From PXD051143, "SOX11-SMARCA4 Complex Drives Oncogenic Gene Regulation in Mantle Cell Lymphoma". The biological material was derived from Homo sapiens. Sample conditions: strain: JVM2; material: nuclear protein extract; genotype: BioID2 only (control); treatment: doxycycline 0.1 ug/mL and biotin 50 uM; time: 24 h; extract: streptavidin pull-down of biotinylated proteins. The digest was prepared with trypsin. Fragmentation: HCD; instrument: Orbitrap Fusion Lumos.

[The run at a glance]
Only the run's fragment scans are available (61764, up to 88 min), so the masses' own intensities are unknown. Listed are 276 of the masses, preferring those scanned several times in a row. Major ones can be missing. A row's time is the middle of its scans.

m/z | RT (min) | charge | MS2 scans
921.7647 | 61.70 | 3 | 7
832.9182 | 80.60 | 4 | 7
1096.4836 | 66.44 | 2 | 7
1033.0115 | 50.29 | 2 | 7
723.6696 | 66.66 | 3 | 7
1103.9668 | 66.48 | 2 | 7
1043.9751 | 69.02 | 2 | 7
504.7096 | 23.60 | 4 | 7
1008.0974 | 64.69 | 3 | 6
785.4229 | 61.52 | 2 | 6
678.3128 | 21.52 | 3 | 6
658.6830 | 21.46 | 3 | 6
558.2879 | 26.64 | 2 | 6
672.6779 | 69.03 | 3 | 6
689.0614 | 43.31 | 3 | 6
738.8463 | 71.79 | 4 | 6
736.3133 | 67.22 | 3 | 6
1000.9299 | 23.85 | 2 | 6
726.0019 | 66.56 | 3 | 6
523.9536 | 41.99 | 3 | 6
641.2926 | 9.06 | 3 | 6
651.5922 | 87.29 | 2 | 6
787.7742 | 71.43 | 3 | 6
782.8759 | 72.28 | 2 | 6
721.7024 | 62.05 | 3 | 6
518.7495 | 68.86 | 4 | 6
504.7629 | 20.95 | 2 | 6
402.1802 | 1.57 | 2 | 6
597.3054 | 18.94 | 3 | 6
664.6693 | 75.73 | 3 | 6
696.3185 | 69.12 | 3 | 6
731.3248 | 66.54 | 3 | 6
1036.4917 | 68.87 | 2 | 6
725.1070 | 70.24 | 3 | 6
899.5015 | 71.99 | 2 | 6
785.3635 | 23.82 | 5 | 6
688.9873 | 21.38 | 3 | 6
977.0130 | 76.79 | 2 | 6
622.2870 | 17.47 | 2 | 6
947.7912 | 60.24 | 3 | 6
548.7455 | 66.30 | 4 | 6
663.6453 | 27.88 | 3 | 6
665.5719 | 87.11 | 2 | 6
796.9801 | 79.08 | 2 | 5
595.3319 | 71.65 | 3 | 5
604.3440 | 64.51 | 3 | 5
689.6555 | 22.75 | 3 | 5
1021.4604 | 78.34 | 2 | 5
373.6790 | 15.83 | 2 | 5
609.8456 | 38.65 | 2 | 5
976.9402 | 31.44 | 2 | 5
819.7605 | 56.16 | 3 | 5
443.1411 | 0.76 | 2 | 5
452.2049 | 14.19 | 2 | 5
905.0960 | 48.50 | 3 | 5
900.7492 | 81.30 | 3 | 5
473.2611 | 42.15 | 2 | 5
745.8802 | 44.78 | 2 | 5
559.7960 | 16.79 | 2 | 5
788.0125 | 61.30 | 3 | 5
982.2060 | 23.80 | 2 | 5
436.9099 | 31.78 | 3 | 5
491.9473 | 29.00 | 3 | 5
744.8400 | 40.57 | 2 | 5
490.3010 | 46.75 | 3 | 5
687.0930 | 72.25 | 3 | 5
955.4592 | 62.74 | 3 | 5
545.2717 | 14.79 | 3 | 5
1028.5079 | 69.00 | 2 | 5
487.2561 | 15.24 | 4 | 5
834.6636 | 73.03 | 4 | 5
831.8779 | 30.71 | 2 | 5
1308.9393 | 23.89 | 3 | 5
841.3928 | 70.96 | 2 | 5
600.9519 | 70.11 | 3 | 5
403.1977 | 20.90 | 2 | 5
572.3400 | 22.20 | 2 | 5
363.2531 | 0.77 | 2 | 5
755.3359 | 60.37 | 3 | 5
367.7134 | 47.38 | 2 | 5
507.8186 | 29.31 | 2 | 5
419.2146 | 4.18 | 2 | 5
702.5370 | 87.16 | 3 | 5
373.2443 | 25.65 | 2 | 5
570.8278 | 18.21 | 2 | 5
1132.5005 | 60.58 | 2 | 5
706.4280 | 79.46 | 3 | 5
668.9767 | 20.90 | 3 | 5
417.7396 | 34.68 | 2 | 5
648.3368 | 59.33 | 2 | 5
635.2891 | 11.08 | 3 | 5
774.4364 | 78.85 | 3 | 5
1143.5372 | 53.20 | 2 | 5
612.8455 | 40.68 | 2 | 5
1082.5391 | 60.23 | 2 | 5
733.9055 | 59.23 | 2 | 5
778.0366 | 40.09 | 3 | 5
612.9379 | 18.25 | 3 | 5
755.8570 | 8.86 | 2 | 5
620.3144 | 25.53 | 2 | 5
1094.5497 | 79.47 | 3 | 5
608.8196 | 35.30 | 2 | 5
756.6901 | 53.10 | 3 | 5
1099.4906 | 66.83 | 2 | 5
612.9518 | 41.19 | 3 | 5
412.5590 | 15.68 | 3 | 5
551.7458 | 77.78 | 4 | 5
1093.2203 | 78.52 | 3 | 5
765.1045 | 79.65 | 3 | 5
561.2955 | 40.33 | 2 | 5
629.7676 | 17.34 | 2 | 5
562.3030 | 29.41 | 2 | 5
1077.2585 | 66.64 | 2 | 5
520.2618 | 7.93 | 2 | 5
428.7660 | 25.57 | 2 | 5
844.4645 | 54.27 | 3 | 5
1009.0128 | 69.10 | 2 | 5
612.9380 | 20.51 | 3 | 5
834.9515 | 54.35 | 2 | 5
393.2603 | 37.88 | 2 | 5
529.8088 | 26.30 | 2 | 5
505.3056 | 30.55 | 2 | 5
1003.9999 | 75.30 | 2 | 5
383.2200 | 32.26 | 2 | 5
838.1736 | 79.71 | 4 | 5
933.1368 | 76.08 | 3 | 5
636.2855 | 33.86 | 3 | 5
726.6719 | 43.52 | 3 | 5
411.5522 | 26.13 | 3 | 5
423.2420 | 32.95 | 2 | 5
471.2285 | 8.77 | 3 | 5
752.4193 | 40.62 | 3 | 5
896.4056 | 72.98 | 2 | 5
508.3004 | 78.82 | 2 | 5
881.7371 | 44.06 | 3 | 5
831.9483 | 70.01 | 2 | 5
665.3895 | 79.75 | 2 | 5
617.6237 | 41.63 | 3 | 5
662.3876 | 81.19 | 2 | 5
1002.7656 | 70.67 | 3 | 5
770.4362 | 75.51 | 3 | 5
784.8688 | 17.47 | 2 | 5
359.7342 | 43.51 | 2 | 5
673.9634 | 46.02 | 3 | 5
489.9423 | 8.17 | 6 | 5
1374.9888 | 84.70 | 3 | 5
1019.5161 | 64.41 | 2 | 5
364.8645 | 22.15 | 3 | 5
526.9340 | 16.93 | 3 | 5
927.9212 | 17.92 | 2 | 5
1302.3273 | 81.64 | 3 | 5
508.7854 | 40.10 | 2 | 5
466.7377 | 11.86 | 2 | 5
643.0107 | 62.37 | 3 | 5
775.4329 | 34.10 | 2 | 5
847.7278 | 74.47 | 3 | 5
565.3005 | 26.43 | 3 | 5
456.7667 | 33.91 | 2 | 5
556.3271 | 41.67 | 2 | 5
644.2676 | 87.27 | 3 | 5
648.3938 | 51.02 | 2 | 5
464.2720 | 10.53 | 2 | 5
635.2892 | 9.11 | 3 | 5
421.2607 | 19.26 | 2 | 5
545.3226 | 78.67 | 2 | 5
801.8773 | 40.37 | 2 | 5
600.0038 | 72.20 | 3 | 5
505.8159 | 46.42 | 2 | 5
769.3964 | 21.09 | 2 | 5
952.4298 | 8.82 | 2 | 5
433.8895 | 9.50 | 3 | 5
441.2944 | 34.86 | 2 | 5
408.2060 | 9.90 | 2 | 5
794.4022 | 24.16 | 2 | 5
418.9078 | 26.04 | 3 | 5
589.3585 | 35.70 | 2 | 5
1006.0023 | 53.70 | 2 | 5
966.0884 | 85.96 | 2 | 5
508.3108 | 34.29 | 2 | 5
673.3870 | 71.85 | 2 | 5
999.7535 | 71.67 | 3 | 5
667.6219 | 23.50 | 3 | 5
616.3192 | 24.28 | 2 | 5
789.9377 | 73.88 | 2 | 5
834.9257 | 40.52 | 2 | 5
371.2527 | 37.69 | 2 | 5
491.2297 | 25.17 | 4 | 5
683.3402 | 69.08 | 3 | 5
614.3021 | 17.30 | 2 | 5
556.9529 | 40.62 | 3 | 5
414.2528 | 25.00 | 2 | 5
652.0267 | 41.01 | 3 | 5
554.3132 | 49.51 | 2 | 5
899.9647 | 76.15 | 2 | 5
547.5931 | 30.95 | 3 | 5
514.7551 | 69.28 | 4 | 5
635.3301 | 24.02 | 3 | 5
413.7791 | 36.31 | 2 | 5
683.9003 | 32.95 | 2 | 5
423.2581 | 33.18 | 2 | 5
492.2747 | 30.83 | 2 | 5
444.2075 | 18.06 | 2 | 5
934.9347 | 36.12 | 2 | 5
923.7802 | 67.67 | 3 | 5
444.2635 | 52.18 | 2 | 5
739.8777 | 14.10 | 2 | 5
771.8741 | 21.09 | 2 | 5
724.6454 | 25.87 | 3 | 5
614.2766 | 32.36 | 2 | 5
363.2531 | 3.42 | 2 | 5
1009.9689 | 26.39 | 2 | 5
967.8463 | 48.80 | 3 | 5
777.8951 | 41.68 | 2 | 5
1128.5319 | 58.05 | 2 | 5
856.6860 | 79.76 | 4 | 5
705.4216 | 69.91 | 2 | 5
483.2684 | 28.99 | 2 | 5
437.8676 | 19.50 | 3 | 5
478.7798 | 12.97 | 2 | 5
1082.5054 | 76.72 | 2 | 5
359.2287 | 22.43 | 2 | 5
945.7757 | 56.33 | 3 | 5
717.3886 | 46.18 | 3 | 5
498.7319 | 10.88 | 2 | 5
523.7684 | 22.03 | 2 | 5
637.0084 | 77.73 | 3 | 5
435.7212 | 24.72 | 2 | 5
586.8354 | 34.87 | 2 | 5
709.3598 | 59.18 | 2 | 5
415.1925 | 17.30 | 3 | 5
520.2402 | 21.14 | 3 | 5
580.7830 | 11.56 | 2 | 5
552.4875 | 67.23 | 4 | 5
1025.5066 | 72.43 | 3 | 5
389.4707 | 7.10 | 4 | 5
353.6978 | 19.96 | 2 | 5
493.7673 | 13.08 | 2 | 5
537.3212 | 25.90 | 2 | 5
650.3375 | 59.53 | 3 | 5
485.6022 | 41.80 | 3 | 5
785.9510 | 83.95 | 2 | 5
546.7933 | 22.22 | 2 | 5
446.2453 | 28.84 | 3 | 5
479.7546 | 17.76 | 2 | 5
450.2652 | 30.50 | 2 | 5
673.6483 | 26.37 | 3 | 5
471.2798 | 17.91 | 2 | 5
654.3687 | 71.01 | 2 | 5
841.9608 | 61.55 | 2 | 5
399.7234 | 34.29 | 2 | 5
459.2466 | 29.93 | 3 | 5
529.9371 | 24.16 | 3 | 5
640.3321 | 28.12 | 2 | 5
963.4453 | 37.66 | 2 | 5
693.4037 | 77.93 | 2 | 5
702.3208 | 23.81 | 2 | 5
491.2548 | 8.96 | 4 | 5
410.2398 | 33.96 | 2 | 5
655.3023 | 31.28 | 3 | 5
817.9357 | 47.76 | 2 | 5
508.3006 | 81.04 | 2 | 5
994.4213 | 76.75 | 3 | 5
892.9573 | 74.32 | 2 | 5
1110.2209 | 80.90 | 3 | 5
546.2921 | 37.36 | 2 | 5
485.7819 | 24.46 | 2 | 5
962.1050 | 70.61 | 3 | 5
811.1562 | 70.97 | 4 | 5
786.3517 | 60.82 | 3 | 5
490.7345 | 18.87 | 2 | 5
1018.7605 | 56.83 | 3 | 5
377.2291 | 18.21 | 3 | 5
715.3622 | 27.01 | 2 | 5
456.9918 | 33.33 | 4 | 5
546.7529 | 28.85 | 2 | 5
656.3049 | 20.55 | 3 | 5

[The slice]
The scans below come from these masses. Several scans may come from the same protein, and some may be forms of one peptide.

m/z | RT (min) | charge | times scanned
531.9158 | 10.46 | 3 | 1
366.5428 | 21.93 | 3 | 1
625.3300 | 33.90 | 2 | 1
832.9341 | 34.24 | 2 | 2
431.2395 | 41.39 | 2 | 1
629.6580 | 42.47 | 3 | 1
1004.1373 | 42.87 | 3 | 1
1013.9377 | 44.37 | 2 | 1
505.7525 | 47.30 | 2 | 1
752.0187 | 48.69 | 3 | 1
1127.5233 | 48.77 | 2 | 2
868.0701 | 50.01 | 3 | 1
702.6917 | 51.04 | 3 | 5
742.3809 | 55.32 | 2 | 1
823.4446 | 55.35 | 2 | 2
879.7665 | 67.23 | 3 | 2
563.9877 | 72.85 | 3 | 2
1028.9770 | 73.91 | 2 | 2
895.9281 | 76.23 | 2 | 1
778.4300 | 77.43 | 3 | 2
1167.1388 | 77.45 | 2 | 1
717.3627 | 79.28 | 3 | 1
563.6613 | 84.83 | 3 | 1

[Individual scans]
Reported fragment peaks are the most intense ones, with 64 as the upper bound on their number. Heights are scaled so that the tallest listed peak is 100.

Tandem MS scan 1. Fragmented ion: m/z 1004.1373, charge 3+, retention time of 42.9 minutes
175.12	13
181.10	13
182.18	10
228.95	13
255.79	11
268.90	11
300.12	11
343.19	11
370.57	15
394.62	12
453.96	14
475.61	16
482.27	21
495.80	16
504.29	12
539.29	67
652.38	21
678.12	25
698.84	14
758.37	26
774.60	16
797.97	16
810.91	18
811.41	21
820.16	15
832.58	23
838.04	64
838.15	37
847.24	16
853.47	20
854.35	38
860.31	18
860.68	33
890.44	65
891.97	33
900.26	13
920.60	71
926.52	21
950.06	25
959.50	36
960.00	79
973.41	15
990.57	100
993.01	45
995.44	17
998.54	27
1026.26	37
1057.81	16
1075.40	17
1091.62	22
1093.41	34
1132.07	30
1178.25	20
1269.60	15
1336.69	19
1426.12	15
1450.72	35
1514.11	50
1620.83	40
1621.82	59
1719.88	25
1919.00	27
Labelled peaks: 482.27 is y4, 539.29 is y5 +G, 652.38 is y6 +L, 990.57 is y9 +PQL, 495.80 is y9^2+, 1091.62 is y10 +T, 1450.72 is y13 +DDE, 1620.83 is y15 +GL, 810.91 is y15^2+, 1719.88 is y16 +V, 959.50 is y18^2+ +PT, 1093.41 is b10, 860.31 is b8-H2O, 1075.40 is b10-H2O, 811.41 is y15^2+ isotope, 960.00 is y18^2+ isotope, 1621.82 is y15 isotope
Matches:
1. EAGTDM[+15.9949]QESQPTVGLDDETPQLLGPTHK: 0.90
Protein: Transcription termination factor 1 (TTF1, Q15361)

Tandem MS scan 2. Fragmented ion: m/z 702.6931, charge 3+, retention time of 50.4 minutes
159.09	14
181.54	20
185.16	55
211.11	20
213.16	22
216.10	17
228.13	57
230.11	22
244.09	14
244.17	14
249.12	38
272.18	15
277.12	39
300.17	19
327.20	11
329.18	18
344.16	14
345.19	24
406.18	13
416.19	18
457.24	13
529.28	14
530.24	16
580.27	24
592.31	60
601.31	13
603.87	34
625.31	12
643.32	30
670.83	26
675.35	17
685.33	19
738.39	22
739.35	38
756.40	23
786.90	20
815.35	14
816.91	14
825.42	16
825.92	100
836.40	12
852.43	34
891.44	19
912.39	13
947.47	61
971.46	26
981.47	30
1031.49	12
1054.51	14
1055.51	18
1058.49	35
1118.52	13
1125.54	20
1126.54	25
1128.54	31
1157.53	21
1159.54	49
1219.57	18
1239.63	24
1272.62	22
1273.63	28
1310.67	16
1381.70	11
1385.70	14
Labelled peaks: none made
Matches: unassigned

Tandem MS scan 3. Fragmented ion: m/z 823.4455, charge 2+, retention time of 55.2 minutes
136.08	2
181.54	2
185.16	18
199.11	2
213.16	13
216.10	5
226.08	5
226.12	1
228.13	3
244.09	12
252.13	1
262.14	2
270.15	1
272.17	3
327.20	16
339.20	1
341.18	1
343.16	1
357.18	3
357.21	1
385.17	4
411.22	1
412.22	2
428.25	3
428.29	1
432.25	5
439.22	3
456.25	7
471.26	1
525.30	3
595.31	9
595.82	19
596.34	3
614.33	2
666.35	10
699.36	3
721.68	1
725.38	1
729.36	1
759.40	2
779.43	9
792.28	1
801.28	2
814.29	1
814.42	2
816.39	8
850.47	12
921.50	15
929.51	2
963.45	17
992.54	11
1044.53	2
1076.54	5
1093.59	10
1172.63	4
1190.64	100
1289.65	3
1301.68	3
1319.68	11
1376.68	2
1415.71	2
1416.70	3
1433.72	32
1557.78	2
Labelled peaks: 262.14 is y2 +DK, 432.25 is y4 +GL, 595.31 is y5 +Y, 666.35 is y6 +A, 779.43 is y7 +L, 850.47 is y8 +A, 921.50 is y9 +A, 992.54 is y10 +A, 1093.59 is y11 +T, 1190.64 is y12 +P, 595.82 is y12^2+, 1319.68 is y13 +E, 1433.72 is y14 +N, 213.16 is b2 +VI, 327.20 is b3 +N, 456.25 is b4 +E, 725.38 is b7 +PTA, 357.21 is y3-H2O, 1172.63 is y12-H2O, 1301.68 is y13-H2O, 1415.71 is y14-H2O, 1416.70 is y14-NH3, 439.22 is b4-NH3, 185.16 is a2, 428.25 is a4, 199.11 is int PT, 216.10 is int NE-CO, 226.08 is int NE-H2O, 228.13 is int IN, 244.09 is int NE, 252.13 is int PTA-H2O, 270.15 is int PTA, 341.18 is int PTAA, 357.18 is int INE, 412.22 is int PTAAA, 525.30 is int PTAAAL, 136.08 is imm. Y
Matches:
1. VINEPTAAALAYGLDK: 0.99
Protein: Stress-70 protein, mitochondrial (HSPA9, P38646)
Probable co-eluting peptide: LVGSVNLFSDENVPR (2+, m/z 823.43): 272.17 is y2, 614.33 is y5, 729.36 is y6, 816.39 is y7, 963.45 is y8, 1076.54 is y9, 1289.65 is y11, 1376.68 is y12

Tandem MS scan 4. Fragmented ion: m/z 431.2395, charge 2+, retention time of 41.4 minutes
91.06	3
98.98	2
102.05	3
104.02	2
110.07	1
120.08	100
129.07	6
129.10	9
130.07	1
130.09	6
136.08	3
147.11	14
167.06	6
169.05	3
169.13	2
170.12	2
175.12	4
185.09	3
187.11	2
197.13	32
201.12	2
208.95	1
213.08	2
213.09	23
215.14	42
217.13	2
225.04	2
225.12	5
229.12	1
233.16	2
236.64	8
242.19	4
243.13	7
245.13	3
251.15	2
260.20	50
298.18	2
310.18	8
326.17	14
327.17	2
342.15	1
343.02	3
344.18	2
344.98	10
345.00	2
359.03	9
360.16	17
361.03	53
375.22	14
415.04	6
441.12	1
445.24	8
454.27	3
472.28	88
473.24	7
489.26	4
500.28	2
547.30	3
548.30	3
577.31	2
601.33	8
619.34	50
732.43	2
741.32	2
Labelled peaks: 147.11 is y1 +K, 260.20 is y2 +I, 375.22 is y3 +D, 472.28 is y4 +P, 236.64 is y4^2+, 619.34 is y5 +F, 310.18 is y5^2+, 732.43 is y6 +I, 243.13 is b2 +EI, 129.10 is y1-H2O, 130.09 is y1-NH3, 242.19 is y2-H2O, 454.27 is y4-H2O, 601.33 is y5-H2O, 225.12 is b2-H2O, 102.05 is a1, 215.14 is a2, 185.09 is int PD-CO, 201.12 is int DI-CO, 213.09 is int PD, 217.13 is int FP-CO, 229.12 is int DI, 245.13 is int FP, 326.17 is int PDI, 360.16 is int FPD, 473.24 is int IFPD, 120.08 is imm. F
Matches:
1. EIFPDIK: 0.99
Protein: DNA-binding protein RFX5 (RFX5, P48382)

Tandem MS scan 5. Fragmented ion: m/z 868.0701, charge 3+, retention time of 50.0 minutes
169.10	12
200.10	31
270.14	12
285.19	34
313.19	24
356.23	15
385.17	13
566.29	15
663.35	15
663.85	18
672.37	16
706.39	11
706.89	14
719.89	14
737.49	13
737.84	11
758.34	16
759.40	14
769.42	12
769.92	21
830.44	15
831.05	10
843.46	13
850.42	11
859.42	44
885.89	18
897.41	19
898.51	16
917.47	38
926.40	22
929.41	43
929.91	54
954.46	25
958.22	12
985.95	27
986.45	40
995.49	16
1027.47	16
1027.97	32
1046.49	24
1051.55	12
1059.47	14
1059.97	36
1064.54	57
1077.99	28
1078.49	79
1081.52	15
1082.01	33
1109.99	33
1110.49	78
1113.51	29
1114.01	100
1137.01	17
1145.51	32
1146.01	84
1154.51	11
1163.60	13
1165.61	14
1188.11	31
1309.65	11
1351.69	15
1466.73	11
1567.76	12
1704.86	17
Labelled peaks: 566.29 is y4, 926.40 is y7 +NMD, 1154.51 is y9 +ID, 885.89 is y14^2+, 929.41 is y15^2+ +S, 985.95 is y16^2+ +I, 1059.47 is y17^2+ +M[+15.9949], 1109.99 is y18^2+ +T, 1145.51 is y19^2+ +A, 200.10 is b3 +AAG, 313.19 is b4 +L, 897.41 is y15-CH4SO^2+, 1027.47 is y17-CH4SO^2+, 1077.99 is y18-CH4SO^2+, 1113.51 is y19-CH4SO^2+, 285.19 is a4, 929.91 is y15^2+ isotope, 986.45 is y16^2+ isotope, 1027.97 is y17-CH4SO^2+ isotope, 1059.97 is y17^2+ isotope, 1110.49 is y18^2+ isotope, 1146.01 is y19^2+ isotope
Matches:
1. AAGLATM[+15.9949]ISTM[+15.9949]RPDIDNMDEYVR: 0.90
Protein: Splicing factor 3B subunit 1 (SF3B1, O75533)
Probable co-eluting peptide: KVTSVVFHPSQDLVFSASPDATIR (3+, m/z 867.79): 672.37 is y6, 759.40 is y7, 830.44 is y8, 898.51 is b8, 917.47 is y9, 1064.54 is y10, 1163.60 is y11

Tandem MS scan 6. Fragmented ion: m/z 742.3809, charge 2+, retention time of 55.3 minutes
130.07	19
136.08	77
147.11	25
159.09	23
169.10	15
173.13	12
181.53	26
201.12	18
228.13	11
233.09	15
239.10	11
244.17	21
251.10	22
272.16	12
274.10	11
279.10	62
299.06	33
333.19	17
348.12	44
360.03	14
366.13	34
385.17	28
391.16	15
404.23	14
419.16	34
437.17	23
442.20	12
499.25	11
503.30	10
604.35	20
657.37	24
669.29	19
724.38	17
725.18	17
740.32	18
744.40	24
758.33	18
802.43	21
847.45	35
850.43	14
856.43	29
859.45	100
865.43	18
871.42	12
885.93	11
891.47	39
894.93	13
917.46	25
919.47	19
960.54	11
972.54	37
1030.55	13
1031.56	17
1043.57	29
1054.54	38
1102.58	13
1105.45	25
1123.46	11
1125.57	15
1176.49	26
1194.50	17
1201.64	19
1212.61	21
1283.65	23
Labelled peaks: 657.37 is y6, 744.40 is y7 +S, 891.47 is y8 +F, 1054.54 is y9 +Y, 1125.57 is y10 +A, 1212.61 is y11 +S, 1283.65 is y12 +A, 201.12 is b2 +SI, 272.16 is b3 +A, 173.13 is a2, 244.17 is a3, 136.08 is imm. Y
Matches:
1. SIASAYFSPLTGNR: 0.99
Protein: WD repeat-containing protein 76 (WDR76, Q9H967)

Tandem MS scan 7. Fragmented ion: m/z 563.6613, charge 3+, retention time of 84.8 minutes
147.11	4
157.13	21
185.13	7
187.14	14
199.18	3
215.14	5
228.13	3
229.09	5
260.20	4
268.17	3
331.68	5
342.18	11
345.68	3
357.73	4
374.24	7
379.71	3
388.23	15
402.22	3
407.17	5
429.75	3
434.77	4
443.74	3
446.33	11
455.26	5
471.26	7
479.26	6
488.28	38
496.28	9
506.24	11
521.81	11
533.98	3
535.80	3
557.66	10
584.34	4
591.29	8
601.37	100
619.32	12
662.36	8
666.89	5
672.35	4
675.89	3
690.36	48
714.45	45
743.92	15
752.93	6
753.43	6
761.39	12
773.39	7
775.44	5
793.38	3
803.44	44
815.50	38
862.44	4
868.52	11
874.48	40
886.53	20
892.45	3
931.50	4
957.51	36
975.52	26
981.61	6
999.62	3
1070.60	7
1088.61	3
Labelled peaks: 147.11 is y1 +K, 260.20 is y2 +L, 374.24 is y3 +N, 488.28 is y4 +N, 601.37 is y5 +L, 714.45 is y6 +L, 357.73 is y6^2+, 815.50 is y7 +T, 886.53 is y8 +A, 999.62 is y9 +L, 675.89 is y12^2+ +HDV, 752.93 is y14^2+ +GP, 185.13 is b2 +AI, 591.29 is b6, 690.36 is b7 +V, 345.68 is b7^2+, 803.44 is b8 +L, 402.22 is b8^2+, 874.48 is b9 +A, 975.52 is b10 +T, 1088.61 is b11 +L, 471.26 is y4-NH3, 584.34 is y5-NH3, 868.52 is y8-H2O, 434.77 is y8-H2O^2+, 981.61 is y9-H2O, 666.89 is y12-H2O^2+, 743.92 is y14-H2O^2+, 672.35 is b7-H2O, 957.51 is b10-H2O, 479.26 is b10-H2O^2+, 1070.60 is b11-H2O, 535.80 is b11-H2O^2+, 157.13 is a2, 662.36 is a7, 775.44 is a8, 557.66 is parent-H2O^3+, 187.14 is int TL-CO, 215.14 is int TL, 228.13 is int LN, 229.09 is int NN, 268.17 is int IGP, 342.18 is int LNN, 407.17 is int GPHD, 455.26 is int LLNN, 753.43 is y14^2+ isotope
Matches:
1. AIGPHDVLATLLNNLK: 0.99
Protein: Splicing factor 3B subunit 1 (SF3B1, O75533)

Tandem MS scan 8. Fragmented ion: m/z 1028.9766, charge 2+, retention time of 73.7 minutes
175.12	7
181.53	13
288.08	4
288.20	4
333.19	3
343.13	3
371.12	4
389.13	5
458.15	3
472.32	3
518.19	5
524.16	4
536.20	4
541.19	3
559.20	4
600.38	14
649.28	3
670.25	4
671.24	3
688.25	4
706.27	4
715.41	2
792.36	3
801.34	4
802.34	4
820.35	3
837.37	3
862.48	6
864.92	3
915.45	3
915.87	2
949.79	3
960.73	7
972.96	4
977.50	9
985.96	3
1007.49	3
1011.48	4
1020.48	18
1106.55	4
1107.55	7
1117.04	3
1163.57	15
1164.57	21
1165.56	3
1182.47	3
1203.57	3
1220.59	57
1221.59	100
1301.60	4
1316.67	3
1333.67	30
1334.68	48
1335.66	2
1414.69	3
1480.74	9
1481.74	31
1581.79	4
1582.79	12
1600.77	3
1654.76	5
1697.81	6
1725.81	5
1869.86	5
Labelled peaks: 175.12 is y1 +R, 288.20 is y2 +L, 472.32 is y4 +AL, 600.38 is y5 +Q, 715.41 is y6 +D, 862.48 is y7 +F, 977.50 is y8 +D, 1106.55 is y9 +E, 1163.57 is y10 +G, 1220.59 is y11 +G, 1333.67 is y12 +L, 1480.74 is y13 +F, 1581.79 is y14 +T, 837.37 is b8, 1203.57 is y11-NH3, 343.13 is b4-H2O, 458.15 is b5-H2O, 559.20 is b6-H2O, 706.27 is b7-H2O, 288.08 is int N[+0.9840]GD, 389.13 is int TN[+0.9840]GD, 1164.57 is y10 isotope, 1334.68 is y12 isotope
Matches:
1. STN[+0.9840]GDTFLGGEDFDQALLR: 0.35
Protein: Stress-70 protein, mitochondrial (HSPA9, P38646), if the peptide is right

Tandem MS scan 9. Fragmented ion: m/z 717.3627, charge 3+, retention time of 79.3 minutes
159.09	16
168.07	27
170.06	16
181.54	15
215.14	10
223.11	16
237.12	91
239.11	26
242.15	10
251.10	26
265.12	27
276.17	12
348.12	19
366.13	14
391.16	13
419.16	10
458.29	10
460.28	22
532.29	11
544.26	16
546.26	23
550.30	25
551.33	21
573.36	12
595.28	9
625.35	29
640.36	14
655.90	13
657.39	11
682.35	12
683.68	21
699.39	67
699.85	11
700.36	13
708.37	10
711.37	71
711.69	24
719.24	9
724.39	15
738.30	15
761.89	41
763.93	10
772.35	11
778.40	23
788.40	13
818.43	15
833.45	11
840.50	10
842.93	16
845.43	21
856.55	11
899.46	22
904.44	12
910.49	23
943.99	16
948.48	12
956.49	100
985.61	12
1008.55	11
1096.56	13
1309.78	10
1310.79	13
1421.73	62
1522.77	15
Labelled peaks: 724.39 is y6, 910.49 is y7 +K[+58.0055], 1096.56 is y8 +W, 1421.73 is y11 +PDL, 711.37 is y11^2+, 1522.77 is y12 +T, 761.89 is y12^2+, 818.43 is y13^2+ +L, 683.68 is y16^3+ +YSY, 265.12 is b2 +TY, 237.12 is a2, 711.69 is parent-NH3^3+, 159.09 is imm. W
Matches:
1. TYSYLTPDLWK[+58.0055]ETVFTK: 0.40
2. THNLEPYFESFINNLRR: 0.05
Protein: Small ribosomal subunit protein uS5 (RPS2, P15880), if the peptide is right

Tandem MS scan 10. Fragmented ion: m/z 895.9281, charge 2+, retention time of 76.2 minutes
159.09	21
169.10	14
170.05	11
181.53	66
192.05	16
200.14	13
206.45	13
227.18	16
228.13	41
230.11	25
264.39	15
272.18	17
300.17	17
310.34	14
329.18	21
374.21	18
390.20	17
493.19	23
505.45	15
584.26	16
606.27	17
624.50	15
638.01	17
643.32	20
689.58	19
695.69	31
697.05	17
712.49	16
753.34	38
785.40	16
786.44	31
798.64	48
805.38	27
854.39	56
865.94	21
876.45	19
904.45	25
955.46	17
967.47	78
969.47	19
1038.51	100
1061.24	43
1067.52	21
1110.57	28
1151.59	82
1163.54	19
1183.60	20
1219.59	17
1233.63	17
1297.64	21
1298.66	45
Labelled peaks: 390.20 is y3 +NEK, 606.27 is y5 +SE, 854.39 is y7 +TF, 967.47 is y8 +L, 1151.59 is y10 +LA, 1298.66 is y11 +F, 493.19 is b4, 753.34 is b6 +FL, 1038.51 is b9 +ALT
Matches:
1. FSEEFLALTFSENEK: 0.99
Protein: Lysine-specific demethylase 9 (RSBN1, Q5VWQ0)

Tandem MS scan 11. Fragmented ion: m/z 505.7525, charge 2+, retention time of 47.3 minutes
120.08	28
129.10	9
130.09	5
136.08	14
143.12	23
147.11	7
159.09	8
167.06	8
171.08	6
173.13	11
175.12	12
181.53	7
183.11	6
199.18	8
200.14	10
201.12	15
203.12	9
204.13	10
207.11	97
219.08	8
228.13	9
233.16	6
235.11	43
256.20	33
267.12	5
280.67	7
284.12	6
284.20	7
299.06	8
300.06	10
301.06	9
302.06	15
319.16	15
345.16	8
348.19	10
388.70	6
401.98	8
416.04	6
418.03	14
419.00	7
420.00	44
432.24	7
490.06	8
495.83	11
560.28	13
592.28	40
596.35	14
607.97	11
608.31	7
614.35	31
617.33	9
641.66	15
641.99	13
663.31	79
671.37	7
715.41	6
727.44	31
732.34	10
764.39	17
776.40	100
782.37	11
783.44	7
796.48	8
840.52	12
Labelled peaks: 147.11 is y1 +K, 204.13 is y2 +G, 319.16 is y3 +D, 432.24 is y4 +L, 592.28 is y5 +C[+57.0215], 663.31 is y6 +A, 776.40 is y7 +L, 388.70 is y7^2+, 235.11 is b2 +SF, 348.19 is b3 +L, 129.10 is y1-H2O, 130.09 is y1-NH3, 207.11 is a2, 345.16 is int LAC[+57.0215], 120.08 is imm. F
Matches:
1. SFLAC[+57.0215]LDGK: 0.99
Protein: A-kinase anchor protein 17A (AKAP17A, Q02040)

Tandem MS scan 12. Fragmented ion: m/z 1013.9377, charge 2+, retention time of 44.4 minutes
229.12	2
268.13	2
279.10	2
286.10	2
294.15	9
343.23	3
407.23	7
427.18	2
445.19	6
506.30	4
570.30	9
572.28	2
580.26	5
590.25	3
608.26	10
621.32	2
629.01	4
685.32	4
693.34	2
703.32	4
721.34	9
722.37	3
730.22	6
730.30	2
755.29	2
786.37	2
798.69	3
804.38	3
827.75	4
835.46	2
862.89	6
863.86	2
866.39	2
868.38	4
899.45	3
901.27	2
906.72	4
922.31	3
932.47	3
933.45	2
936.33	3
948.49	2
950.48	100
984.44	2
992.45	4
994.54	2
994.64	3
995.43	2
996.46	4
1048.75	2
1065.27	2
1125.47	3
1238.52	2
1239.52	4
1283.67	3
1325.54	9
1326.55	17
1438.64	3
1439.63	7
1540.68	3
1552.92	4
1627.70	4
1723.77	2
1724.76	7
Labelled peaks: 572.28 is y4, 703.32 is y5 +M, 866.39 is y6 +Y, 995.43 is y7 +E, 1238.52 is y9 +NE, 1325.54 is y10 +S, 1438.64 is y11 +L, 1723.77 is y14 +PST, 286.10 is b3-H2O
Matches:
1. SSEPSTLSNEEYMYAYR: 0.90
Protein: DNA-binding protein RFX5 (RFX5, P48382)

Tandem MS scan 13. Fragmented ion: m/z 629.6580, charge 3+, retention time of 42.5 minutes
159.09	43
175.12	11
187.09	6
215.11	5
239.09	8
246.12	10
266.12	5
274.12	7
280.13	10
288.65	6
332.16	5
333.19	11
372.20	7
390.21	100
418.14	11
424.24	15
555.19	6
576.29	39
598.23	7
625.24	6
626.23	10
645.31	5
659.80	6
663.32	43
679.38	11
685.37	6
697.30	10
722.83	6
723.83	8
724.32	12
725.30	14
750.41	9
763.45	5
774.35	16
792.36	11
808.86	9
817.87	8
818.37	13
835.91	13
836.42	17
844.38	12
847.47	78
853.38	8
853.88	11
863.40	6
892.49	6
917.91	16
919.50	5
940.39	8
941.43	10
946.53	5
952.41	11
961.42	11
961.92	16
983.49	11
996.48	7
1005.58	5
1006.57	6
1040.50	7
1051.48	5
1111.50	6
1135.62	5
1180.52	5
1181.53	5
Labelled peaks: 175.12 is y1 +R, 679.38 is y5, 750.41 is y6 +A, 847.47 is y7 +P, 424.24 is y7^2+, 946.53 is y8 +V, 941.43 is b9, 1040.50 is b10 +V
Matches:
1. NDEKTPQGAVPAYLLDR: 0.90
Protein: Ribosome biogenesis protein NSA2 homolog (NSA2, O95478)

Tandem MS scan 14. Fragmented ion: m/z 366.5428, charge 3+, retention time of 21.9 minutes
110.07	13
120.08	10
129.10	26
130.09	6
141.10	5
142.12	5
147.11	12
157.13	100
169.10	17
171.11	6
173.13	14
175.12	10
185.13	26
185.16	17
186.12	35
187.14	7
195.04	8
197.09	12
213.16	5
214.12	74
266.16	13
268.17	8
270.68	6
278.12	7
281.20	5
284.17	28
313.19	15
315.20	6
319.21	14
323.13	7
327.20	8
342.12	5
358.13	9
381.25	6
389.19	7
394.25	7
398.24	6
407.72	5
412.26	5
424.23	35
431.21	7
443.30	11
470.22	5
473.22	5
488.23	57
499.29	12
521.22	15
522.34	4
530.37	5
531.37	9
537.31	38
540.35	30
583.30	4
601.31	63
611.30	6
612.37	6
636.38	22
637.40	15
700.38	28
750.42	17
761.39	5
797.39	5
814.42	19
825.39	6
Labelled peaks: 147.11 is y1 +K, 284.17 is y2 +H, 431.21 is y3 +M[+15.9949], 488.23 is y4 +G, 601.31 is y5 +I, 700.38 is y6 +V, 814.42 is y7 +N, 407.72 is y7^2+, 185.13 is b2 +AI, 398.24 is b4 +VN, 129.10 is y1-H2O, 130.09 is y1-NH3, 266.16 is y2-H2O, 424.23 is y4-CH4SO, 470.22 is y4-H2O, 537.31 is y5-CH4SO, 636.38 is y6-CH4SO, 750.42 is y7-CH4SO, 797.39 is y7-NH3, 157.13 is a2, 313.19 is int VNV, 327.20 is int IVN, 342.12 is int GM[+15.9949]H, 110.07 is imm. H
Matches:
1. AIVNVIGM[+15.9949]HK: 0.99
Protein: Splicing factor 3B subunit 1 (SF3B1, O75533)

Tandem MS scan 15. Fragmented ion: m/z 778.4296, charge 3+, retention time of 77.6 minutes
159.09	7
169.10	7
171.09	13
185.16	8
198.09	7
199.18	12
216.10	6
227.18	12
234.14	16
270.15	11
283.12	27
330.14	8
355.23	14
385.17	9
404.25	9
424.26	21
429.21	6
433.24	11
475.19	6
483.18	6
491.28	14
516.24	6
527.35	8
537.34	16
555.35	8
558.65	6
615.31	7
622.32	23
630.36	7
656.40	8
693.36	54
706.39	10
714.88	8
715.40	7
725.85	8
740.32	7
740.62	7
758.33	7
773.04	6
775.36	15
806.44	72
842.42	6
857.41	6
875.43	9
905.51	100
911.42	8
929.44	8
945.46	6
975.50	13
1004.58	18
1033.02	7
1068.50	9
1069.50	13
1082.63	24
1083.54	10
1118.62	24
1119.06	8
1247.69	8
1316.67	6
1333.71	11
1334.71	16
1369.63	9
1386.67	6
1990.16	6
Labelled peaks: 234.14 is y2 +SK, 404.25 is y4 +GI, 491.28 is y5 +S, 622.32 is y6 +M, 693.36 is y7 +A, 806.44 is y8 +I, 905.51 is y9 +V, 1004.58 is y10 +V, 1118.62 is y11 +N, 1333.71 is y13 +SQ, 227.18 is b2 +LI, 355.23 is b3 +Q, 555.35 is b5 +SI, 656.40 is b6 +T, 424.26 is b4-H2O, 537.34 is b5-H2O, 199.18 is a2, 527.35 is a5, 198.09 is int QS-H2O, 216.10 is int QS, 330.14 is int SQN, 429.21 is int VSQN, 1334.71 is y13 isotope
Matches:
1. LIQSITGTSVSQNVVIAMSGISK: 0.99
Protein: Transcription initiation factor TFIID subunit 11 (TAF11, Q15544)

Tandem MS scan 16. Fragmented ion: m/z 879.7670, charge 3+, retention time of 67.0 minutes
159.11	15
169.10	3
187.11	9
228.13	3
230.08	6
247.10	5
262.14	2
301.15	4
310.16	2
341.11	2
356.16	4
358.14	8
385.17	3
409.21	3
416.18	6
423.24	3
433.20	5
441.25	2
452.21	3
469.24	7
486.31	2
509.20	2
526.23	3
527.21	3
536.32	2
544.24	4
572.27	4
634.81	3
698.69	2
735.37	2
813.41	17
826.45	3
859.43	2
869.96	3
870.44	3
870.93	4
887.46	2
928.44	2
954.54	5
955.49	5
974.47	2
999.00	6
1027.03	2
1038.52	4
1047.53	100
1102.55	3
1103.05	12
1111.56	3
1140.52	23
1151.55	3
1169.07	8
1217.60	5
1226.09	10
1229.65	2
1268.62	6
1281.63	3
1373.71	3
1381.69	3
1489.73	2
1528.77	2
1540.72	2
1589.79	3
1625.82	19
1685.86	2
Labelled peaks: 262.14 is y2 +DK, 409.21 is y3 +F, 572.27 is y4 +Y, 813.41 is y6 +IQ, 928.44 is y7 +D, 1140.52 is y9 +PD, 1268.62 is y10 +K, 634.81 is y10^2+, 1381.69 is y11 +L, 1528.77 is y12 +F, 1625.82 is y13 +P, 869.96 is y14^2+ +L, 955.49 is y16^2+ +GN, 999.00 is y17^2+ +S, 1047.53 is y18^2+ +P, 1111.56 is y19^2+ +Q, 1169.07 is y20^2+ +D, 1226.09 is y21^2+ +N, 187.11 is b2 +SV, 301.15 is b3 +N, 416.18 is b4 +D, 544.24 is b5 +Q, 1038.52 is y18-H2O^2+, 1102.55 is y19-H2O^2+, 1103.05 is y19-NH3^2+, 169.10 is b2-H2O, 526.23 is b5-H2O, 527.21 is b5-NH3, 159.11 is a2, 228.13 is int NL, 230.08 is int ND, 356.16 is int PSGN, 358.14 is int NDQ, 469.24 is int PSGNL, 486.31 is int PFLK
Matches:
1. SVNDQPSGNLPFLKPDDIQYFDK: 0.99
Protein: Splicing factor 3B subunit 1 (SF3B1, O75533)

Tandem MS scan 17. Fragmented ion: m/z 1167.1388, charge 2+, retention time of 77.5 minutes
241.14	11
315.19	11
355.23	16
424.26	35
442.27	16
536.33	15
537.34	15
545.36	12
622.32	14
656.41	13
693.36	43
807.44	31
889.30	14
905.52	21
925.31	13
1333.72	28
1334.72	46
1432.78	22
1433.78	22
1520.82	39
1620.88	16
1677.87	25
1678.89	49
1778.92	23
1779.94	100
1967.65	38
Same neutral mass as scan 15, in a different charge state and at about the same time. The peaks in common include scan 15's b3, b6, y6, y7, y9 and y13.
Labelled peaks: 622.32 is y6, 693.36 is y7 +A, 905.52 is y9 +VI, 1333.72 is y13, 1432.78 is y14 +V, 1620.88 is y16 +TS, 1677.87 is y17 +G, 1778.92 is y18 +T, 355.23 is b3 +LIQ, 442.27 is b4 +S, 656.41 is b6 +IT, 424.26 is b4-H2O, 537.34 is b5-H2O, 1433.78 is y14 isotope, 1678.89 is y17 isotope
Matches:
1. LIQSITGTSVSQNVVIAMSGISK: 0.90
Protein: Transcription initiation factor TFIID subunit 11 (TAF11, Q15544)

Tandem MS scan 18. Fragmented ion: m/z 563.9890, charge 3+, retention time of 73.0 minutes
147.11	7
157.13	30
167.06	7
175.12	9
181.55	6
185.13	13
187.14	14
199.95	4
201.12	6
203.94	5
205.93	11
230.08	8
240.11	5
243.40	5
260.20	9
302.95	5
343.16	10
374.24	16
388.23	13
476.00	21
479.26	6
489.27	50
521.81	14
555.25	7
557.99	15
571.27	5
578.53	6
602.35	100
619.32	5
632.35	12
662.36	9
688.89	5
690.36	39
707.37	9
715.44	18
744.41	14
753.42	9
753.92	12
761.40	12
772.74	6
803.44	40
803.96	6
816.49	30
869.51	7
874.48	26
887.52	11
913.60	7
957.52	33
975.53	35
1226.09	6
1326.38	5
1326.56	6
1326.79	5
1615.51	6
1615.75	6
Against scan 7, the neutral mass is about 0.98 Da heavier. Shared peaks include that scan's b2, b7, b8, b9, b10, y1, y2 and y3. Shifted by that mass: that scan's y4 to 489.27, y5 to 602.35, y6 to 715.44, y7 to 816.49, y8 to 887.52.
Labelled peaks: 147.11 is y1 +K, 260.20 is y2 +L, 374.24 is y3 +N, 489.27 is y4 +N[+0.9840], 602.35 is y5 +L, 715.44 is y6 +L, 816.49 is y7 +T, 887.52 is y8 +A, 753.42 is y14^2+, 185.13 is b2 +AI, 690.36 is b7, 803.44 is b8 +L, 874.48 is b9 +A, 975.53 is b10 +T, 869.51 is y8-H2O, 744.41 is y14-H2O^2+, 957.52 is b10-H2O, 479.26 is b10-H2O^2+, 707.37 is b14-NH3^2+, 157.13 is a2, 662.36 is a7, 557.99 is parent-H2O^3+, 230.08 is int N[+0.9840]N, 343.16 is int LN[+0.9840]N, 753.92 is y14^2+ isotope
Matches:
1. AIGPHDVLATLLN[+0.9840]NLK: 0.95
Protein: Splicing factor 3B subunit 1 (SF3B1, O75533)

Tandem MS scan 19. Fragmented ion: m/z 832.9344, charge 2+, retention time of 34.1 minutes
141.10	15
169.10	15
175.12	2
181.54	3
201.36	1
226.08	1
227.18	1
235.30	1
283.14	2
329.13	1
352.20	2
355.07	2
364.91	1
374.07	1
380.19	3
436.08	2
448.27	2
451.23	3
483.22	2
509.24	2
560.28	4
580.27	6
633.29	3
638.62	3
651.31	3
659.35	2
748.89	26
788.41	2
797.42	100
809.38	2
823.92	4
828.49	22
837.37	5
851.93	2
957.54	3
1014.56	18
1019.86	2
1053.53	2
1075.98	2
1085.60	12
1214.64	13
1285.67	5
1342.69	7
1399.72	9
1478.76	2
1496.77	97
Labelled peaks: 175.12 is y1 +R, 828.49 is y7, 957.54 is y8 +E, 1014.56 is y9 +G, 1085.60 is y10 +A, 1214.64 is y11 +E, 1285.67 is y12 +A, 1342.69 is y13 +G, 1399.72 is y14 +G, 1496.77 is y15 +P, 748.89 is y15^2+, 797.42 is y16^2+ +P, 169.10 is b2 +AP, 380.19 is b5 +PGG, 451.23 is b6 +A, 580.27 is b7 +E, 651.31 is b8 +A, 837.37 is b10 +GE, 1478.76 is y15-H2O, 788.41 is y16-H2O^2+, 633.29 is b8-H2O, 141.10 is a2, 352.20 is a5, 809.38 is a10, 823.92 is parent-H2O^2+, 227.18 is int LL, 283.14 is int PGGA, 483.22 is int PGGAEA, 509.24 is int PPGGAE
Matches:
1. APPGGAEAGEPTTLLQR: 0.99
Protein: DNA-binding protein RFX5 (RFX5, P48382)

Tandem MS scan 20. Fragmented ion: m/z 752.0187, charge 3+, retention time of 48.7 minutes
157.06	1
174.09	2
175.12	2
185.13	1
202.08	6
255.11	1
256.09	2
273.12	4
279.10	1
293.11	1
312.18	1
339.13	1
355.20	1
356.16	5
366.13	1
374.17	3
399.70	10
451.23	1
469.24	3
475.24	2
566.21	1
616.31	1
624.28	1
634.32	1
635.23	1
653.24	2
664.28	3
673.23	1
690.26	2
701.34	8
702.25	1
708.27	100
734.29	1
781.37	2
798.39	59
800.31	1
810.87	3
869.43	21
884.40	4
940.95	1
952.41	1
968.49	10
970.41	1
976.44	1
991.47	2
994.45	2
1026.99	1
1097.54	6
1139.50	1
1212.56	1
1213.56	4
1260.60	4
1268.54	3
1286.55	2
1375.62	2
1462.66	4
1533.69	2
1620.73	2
Labelled peaks: 175.12 is y1 +R, 312.18 is y2 +H, 475.24 is y3 +Y, 701.34 is y5 +PE, 798.39 is y6 +P, 399.70 is y6^2+, 869.43 is y7 +A, 968.49 is y8 +V, 1097.54 is y9 +E, 1260.60 is y10 +Y, 1375.62 is y11 +D, 1462.66 is y12 +S, 1533.69 is y13 +A, 1620.73 is y14 +S, 810.87 is y14^2+, 884.40 is y15^2+ +F, 940.95 is y16^2+ +L, 991.47 is y17^2+ +T, 1026.99 is y18^2+ +A, 202.08 is b2 +NS, 273.12 is b3 +A, 374.17 is b4 +T, 634.32 is b6 +LF, 994.45 is b10, 1286.55 is b12 +YE, 781.37 is y6-NH3, 255.11 is b3-H2O, 256.09 is b3-NH3, 356.16 is b4-H2O, 469.24 is b5-H2O, 616.31 is b6-H2O, 976.44 is b10-H2O, 1139.50 is b11-H2O, 1268.54 is b12-H2O, 174.09 is a2, 279.10 is int DY, 293.11 is int YE, 366.13 is int SDY, 624.28 is int PPEYH
Matches:
1. NSATLFSASDYEVAPPEYHR: 0.99
Protein: Mortality factor 4-like protein 1 (MORF4L1, Q9UBU8)

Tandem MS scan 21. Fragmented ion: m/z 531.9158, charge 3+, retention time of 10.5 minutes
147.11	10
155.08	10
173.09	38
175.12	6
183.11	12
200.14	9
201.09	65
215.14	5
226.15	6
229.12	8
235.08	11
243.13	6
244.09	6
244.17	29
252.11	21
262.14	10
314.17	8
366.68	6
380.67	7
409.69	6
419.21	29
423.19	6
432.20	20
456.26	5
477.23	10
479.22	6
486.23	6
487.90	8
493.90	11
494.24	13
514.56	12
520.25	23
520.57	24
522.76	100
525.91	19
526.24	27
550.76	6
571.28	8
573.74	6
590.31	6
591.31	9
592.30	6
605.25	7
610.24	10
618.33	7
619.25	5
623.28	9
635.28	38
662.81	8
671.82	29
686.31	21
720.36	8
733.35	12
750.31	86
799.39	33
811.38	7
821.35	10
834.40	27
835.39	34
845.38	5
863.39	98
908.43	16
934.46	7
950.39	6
Labelled peaks: 147.11 is y1 +K, 244.17 is y2 +P, 618.33 is y5 +TC[+57.0215]L, 733.35 is y6 +D, 834.40 is y7 +T, 486.23 is y8^2+ +H, 550.76 is y9^2+ +E, 671.82 is y11^2+ +LE, 493.90 is y12^3+ +H, 252.11 is b2 +NH, 494.24 is b4 +LE, 623.28 is b5 +E, 380.67 is b6^2+ +H, 619.25 is b10^2+, 226.15 is y2-H2O, 477.23 is y8-H2O^2+, 662.81 is y11-H2O^2+, 235.08 is b2-NH3, 610.24 is b10-H2O^2+, 525.91 is parent-H2O^3+, 526.24 is parent-NH3^3+
Matches:
1. NHLEEHTDTC[+57.0215]LPK: 0.99
Protein: DNA-binding protein RFX5 (RFX5, P48382)
Probable co-eluting peptide: AELDDTPM[+15.9949]R (2+, m/z 532.24): 175.12 is y1, 201.09 is b2, 314.17 is b3, 419.21 is y3, 520.25 is y4, 635.28 is y5, 750.31 is y6, 863.39 is y7

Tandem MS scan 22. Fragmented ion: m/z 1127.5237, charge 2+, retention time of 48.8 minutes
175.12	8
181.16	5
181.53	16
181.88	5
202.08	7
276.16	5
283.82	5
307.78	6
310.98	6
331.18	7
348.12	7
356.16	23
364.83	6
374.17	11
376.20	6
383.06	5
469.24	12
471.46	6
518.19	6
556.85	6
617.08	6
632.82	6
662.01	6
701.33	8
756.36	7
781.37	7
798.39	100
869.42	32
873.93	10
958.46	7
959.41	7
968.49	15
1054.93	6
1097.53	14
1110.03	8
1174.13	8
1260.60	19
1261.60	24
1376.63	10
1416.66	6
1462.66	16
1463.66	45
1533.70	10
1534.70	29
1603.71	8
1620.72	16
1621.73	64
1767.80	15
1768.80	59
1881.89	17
Same neutral mass as scan 20, at another charge and at about the same time. The peaks in common include that scan's y6, y7, y8, y9, y10, y12, y13 and y14.
Labelled peaks: 175.12 is y1 +R, 701.33 is y5, 798.39 is y6 +P, 869.42 is y7 +A, 968.49 is y8 +V, 1097.53 is y9 +E, 1260.60 is y10 +Y, 1462.66 is y12 +SD, 1533.70 is y13 +A, 1620.72 is y14 +S, 1767.80 is y15 +F, 202.08 is b2 +NS, 374.17 is b4 +AT, 1603.71 is y14-NH3, 356.16 is b4-H2O, 469.24 is b5-H2O, 1261.60 is y10 isotope
Matches:
1. NSATLFSASDYEVAPPEYHR: 0.99
Protein: Mortality factor 4-like protein 1 (MORF4L1, Q9UBU8)

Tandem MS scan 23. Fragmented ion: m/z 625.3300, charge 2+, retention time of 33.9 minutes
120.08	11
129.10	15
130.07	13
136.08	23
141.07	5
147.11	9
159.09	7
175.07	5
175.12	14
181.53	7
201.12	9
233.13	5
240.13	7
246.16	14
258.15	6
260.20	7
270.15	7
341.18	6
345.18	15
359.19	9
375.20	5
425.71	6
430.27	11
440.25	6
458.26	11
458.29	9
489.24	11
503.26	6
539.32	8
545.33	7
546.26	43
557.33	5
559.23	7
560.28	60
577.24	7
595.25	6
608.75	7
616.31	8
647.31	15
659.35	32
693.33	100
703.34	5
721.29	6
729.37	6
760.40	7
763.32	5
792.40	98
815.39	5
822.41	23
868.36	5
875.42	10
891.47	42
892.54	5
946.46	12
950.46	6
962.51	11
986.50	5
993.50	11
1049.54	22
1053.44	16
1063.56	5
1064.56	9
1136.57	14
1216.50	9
Labelled peaks: 175.12 is y1 +R, 246.16 is y2 +A, 375.20 is y3 +E, 489.24 is y5 +GG, 546.26 is y6 +G, 693.33 is y7 +F, 792.40 is y8 +V, 891.47 is y9 +V, 962.51 is y10 +A, 1049.54 is y11 +S, 1136.57 is y12 +S, 201.12 is b2 +LS, 359.19 is b4 +SA, 458.26 is b5 +V, 557.33 is b6 +V, 560.28 is y12-NH3^2+, 270.15 is b3-H2O, 341.18 is b4-H2O, 440.25 is b5-H2O, 539.32 is b6-H2O, 986.50 is b11-H2O, 430.27 is a5, 175.07 is int SS, 240.13 is int SAV-H2O, 258.15 is int SAV, 345.18 is int SSAV, 120.08 is imm. F
Matches:
1. LSSAVVFGGGEAR: 0.99
Protein: Nibrin (NBN, O60934)

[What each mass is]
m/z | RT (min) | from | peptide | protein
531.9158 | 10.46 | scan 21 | NHLEEHTDTC[+57.0215]LPK | RFX5
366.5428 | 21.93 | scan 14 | AIVNVIGM[+15.9949]HK | SF3B1
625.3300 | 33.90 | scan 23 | LSSAVVFGGGEAR | NBN
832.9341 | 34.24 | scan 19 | APPGGAEAGEPTTLLQR | RFX5
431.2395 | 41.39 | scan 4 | EIFPDIK | RFX5
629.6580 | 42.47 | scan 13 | NDEKTPQGAVPAYLLDR | NSA2
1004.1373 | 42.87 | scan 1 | EAGTDM[+15.9949]QESQPTVGLDDETPQLLGPTHK | TTF1
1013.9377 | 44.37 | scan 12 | SSEPSTLSNEEYMYAYR | RFX5
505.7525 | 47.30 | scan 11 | SFLAC[+57.0215]LDGK | AKAP17A
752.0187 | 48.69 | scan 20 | NSATLFSASDYEVAPPEYHR | MORF4L1
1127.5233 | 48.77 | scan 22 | NSATLFSASDYEVAPPEYHR | MORF4L1
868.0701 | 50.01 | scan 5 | AAGLATM[+15.9949]ISTM[+15.9949]RPDIDNMDEYVR | SF3B1
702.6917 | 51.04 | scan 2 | not assigned | -
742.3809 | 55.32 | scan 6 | SIASAYFSPLTGNR | WDR76
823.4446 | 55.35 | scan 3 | VINEPTAAALAYGLDK | HSPA9
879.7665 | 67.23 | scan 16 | SVNDQPSGNLPFLKPDDIQYFDK | SF3B1
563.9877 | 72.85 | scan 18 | AIGPHDVLATLLN[+0.9840]NLK | SF3B1
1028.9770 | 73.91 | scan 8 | STN[+0.9840]GDTFLGGEDFDQALLR (only a guess) | HSPA9, if the peptide is right
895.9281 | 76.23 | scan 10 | FSEEFLALTFSENEK | RSBN1
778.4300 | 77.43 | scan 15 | LIQSITGTSVSQNVVIAMSGISK | TAF11
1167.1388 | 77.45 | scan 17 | LIQSITGTSVSQNVVIAMSGISK | TAF11
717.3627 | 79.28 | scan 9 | TYSYLTPDLWK[+58.0055]ETVFTK (only a guess) | RPS2, if the peptide is right
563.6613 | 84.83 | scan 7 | AIGPHDVLATLLNNLK | SF3B1

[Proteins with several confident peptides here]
- Scans 4, 12, 19 and 21: 4 peptides of DNA-binding protein RFX5 (RFX5, P48382). These scans cover residues 17-33, 78-94, 98-110 and 141-147 of its 616 residues.
- Scans 5, 7, 14, 16 and 18: 4 peptides of Splicing factor 3B subunit 1 (SF3B1, O75533). These scans cover residues 455-477, 603-625, 999-1008 and 1087-1102 of its 1304 residues.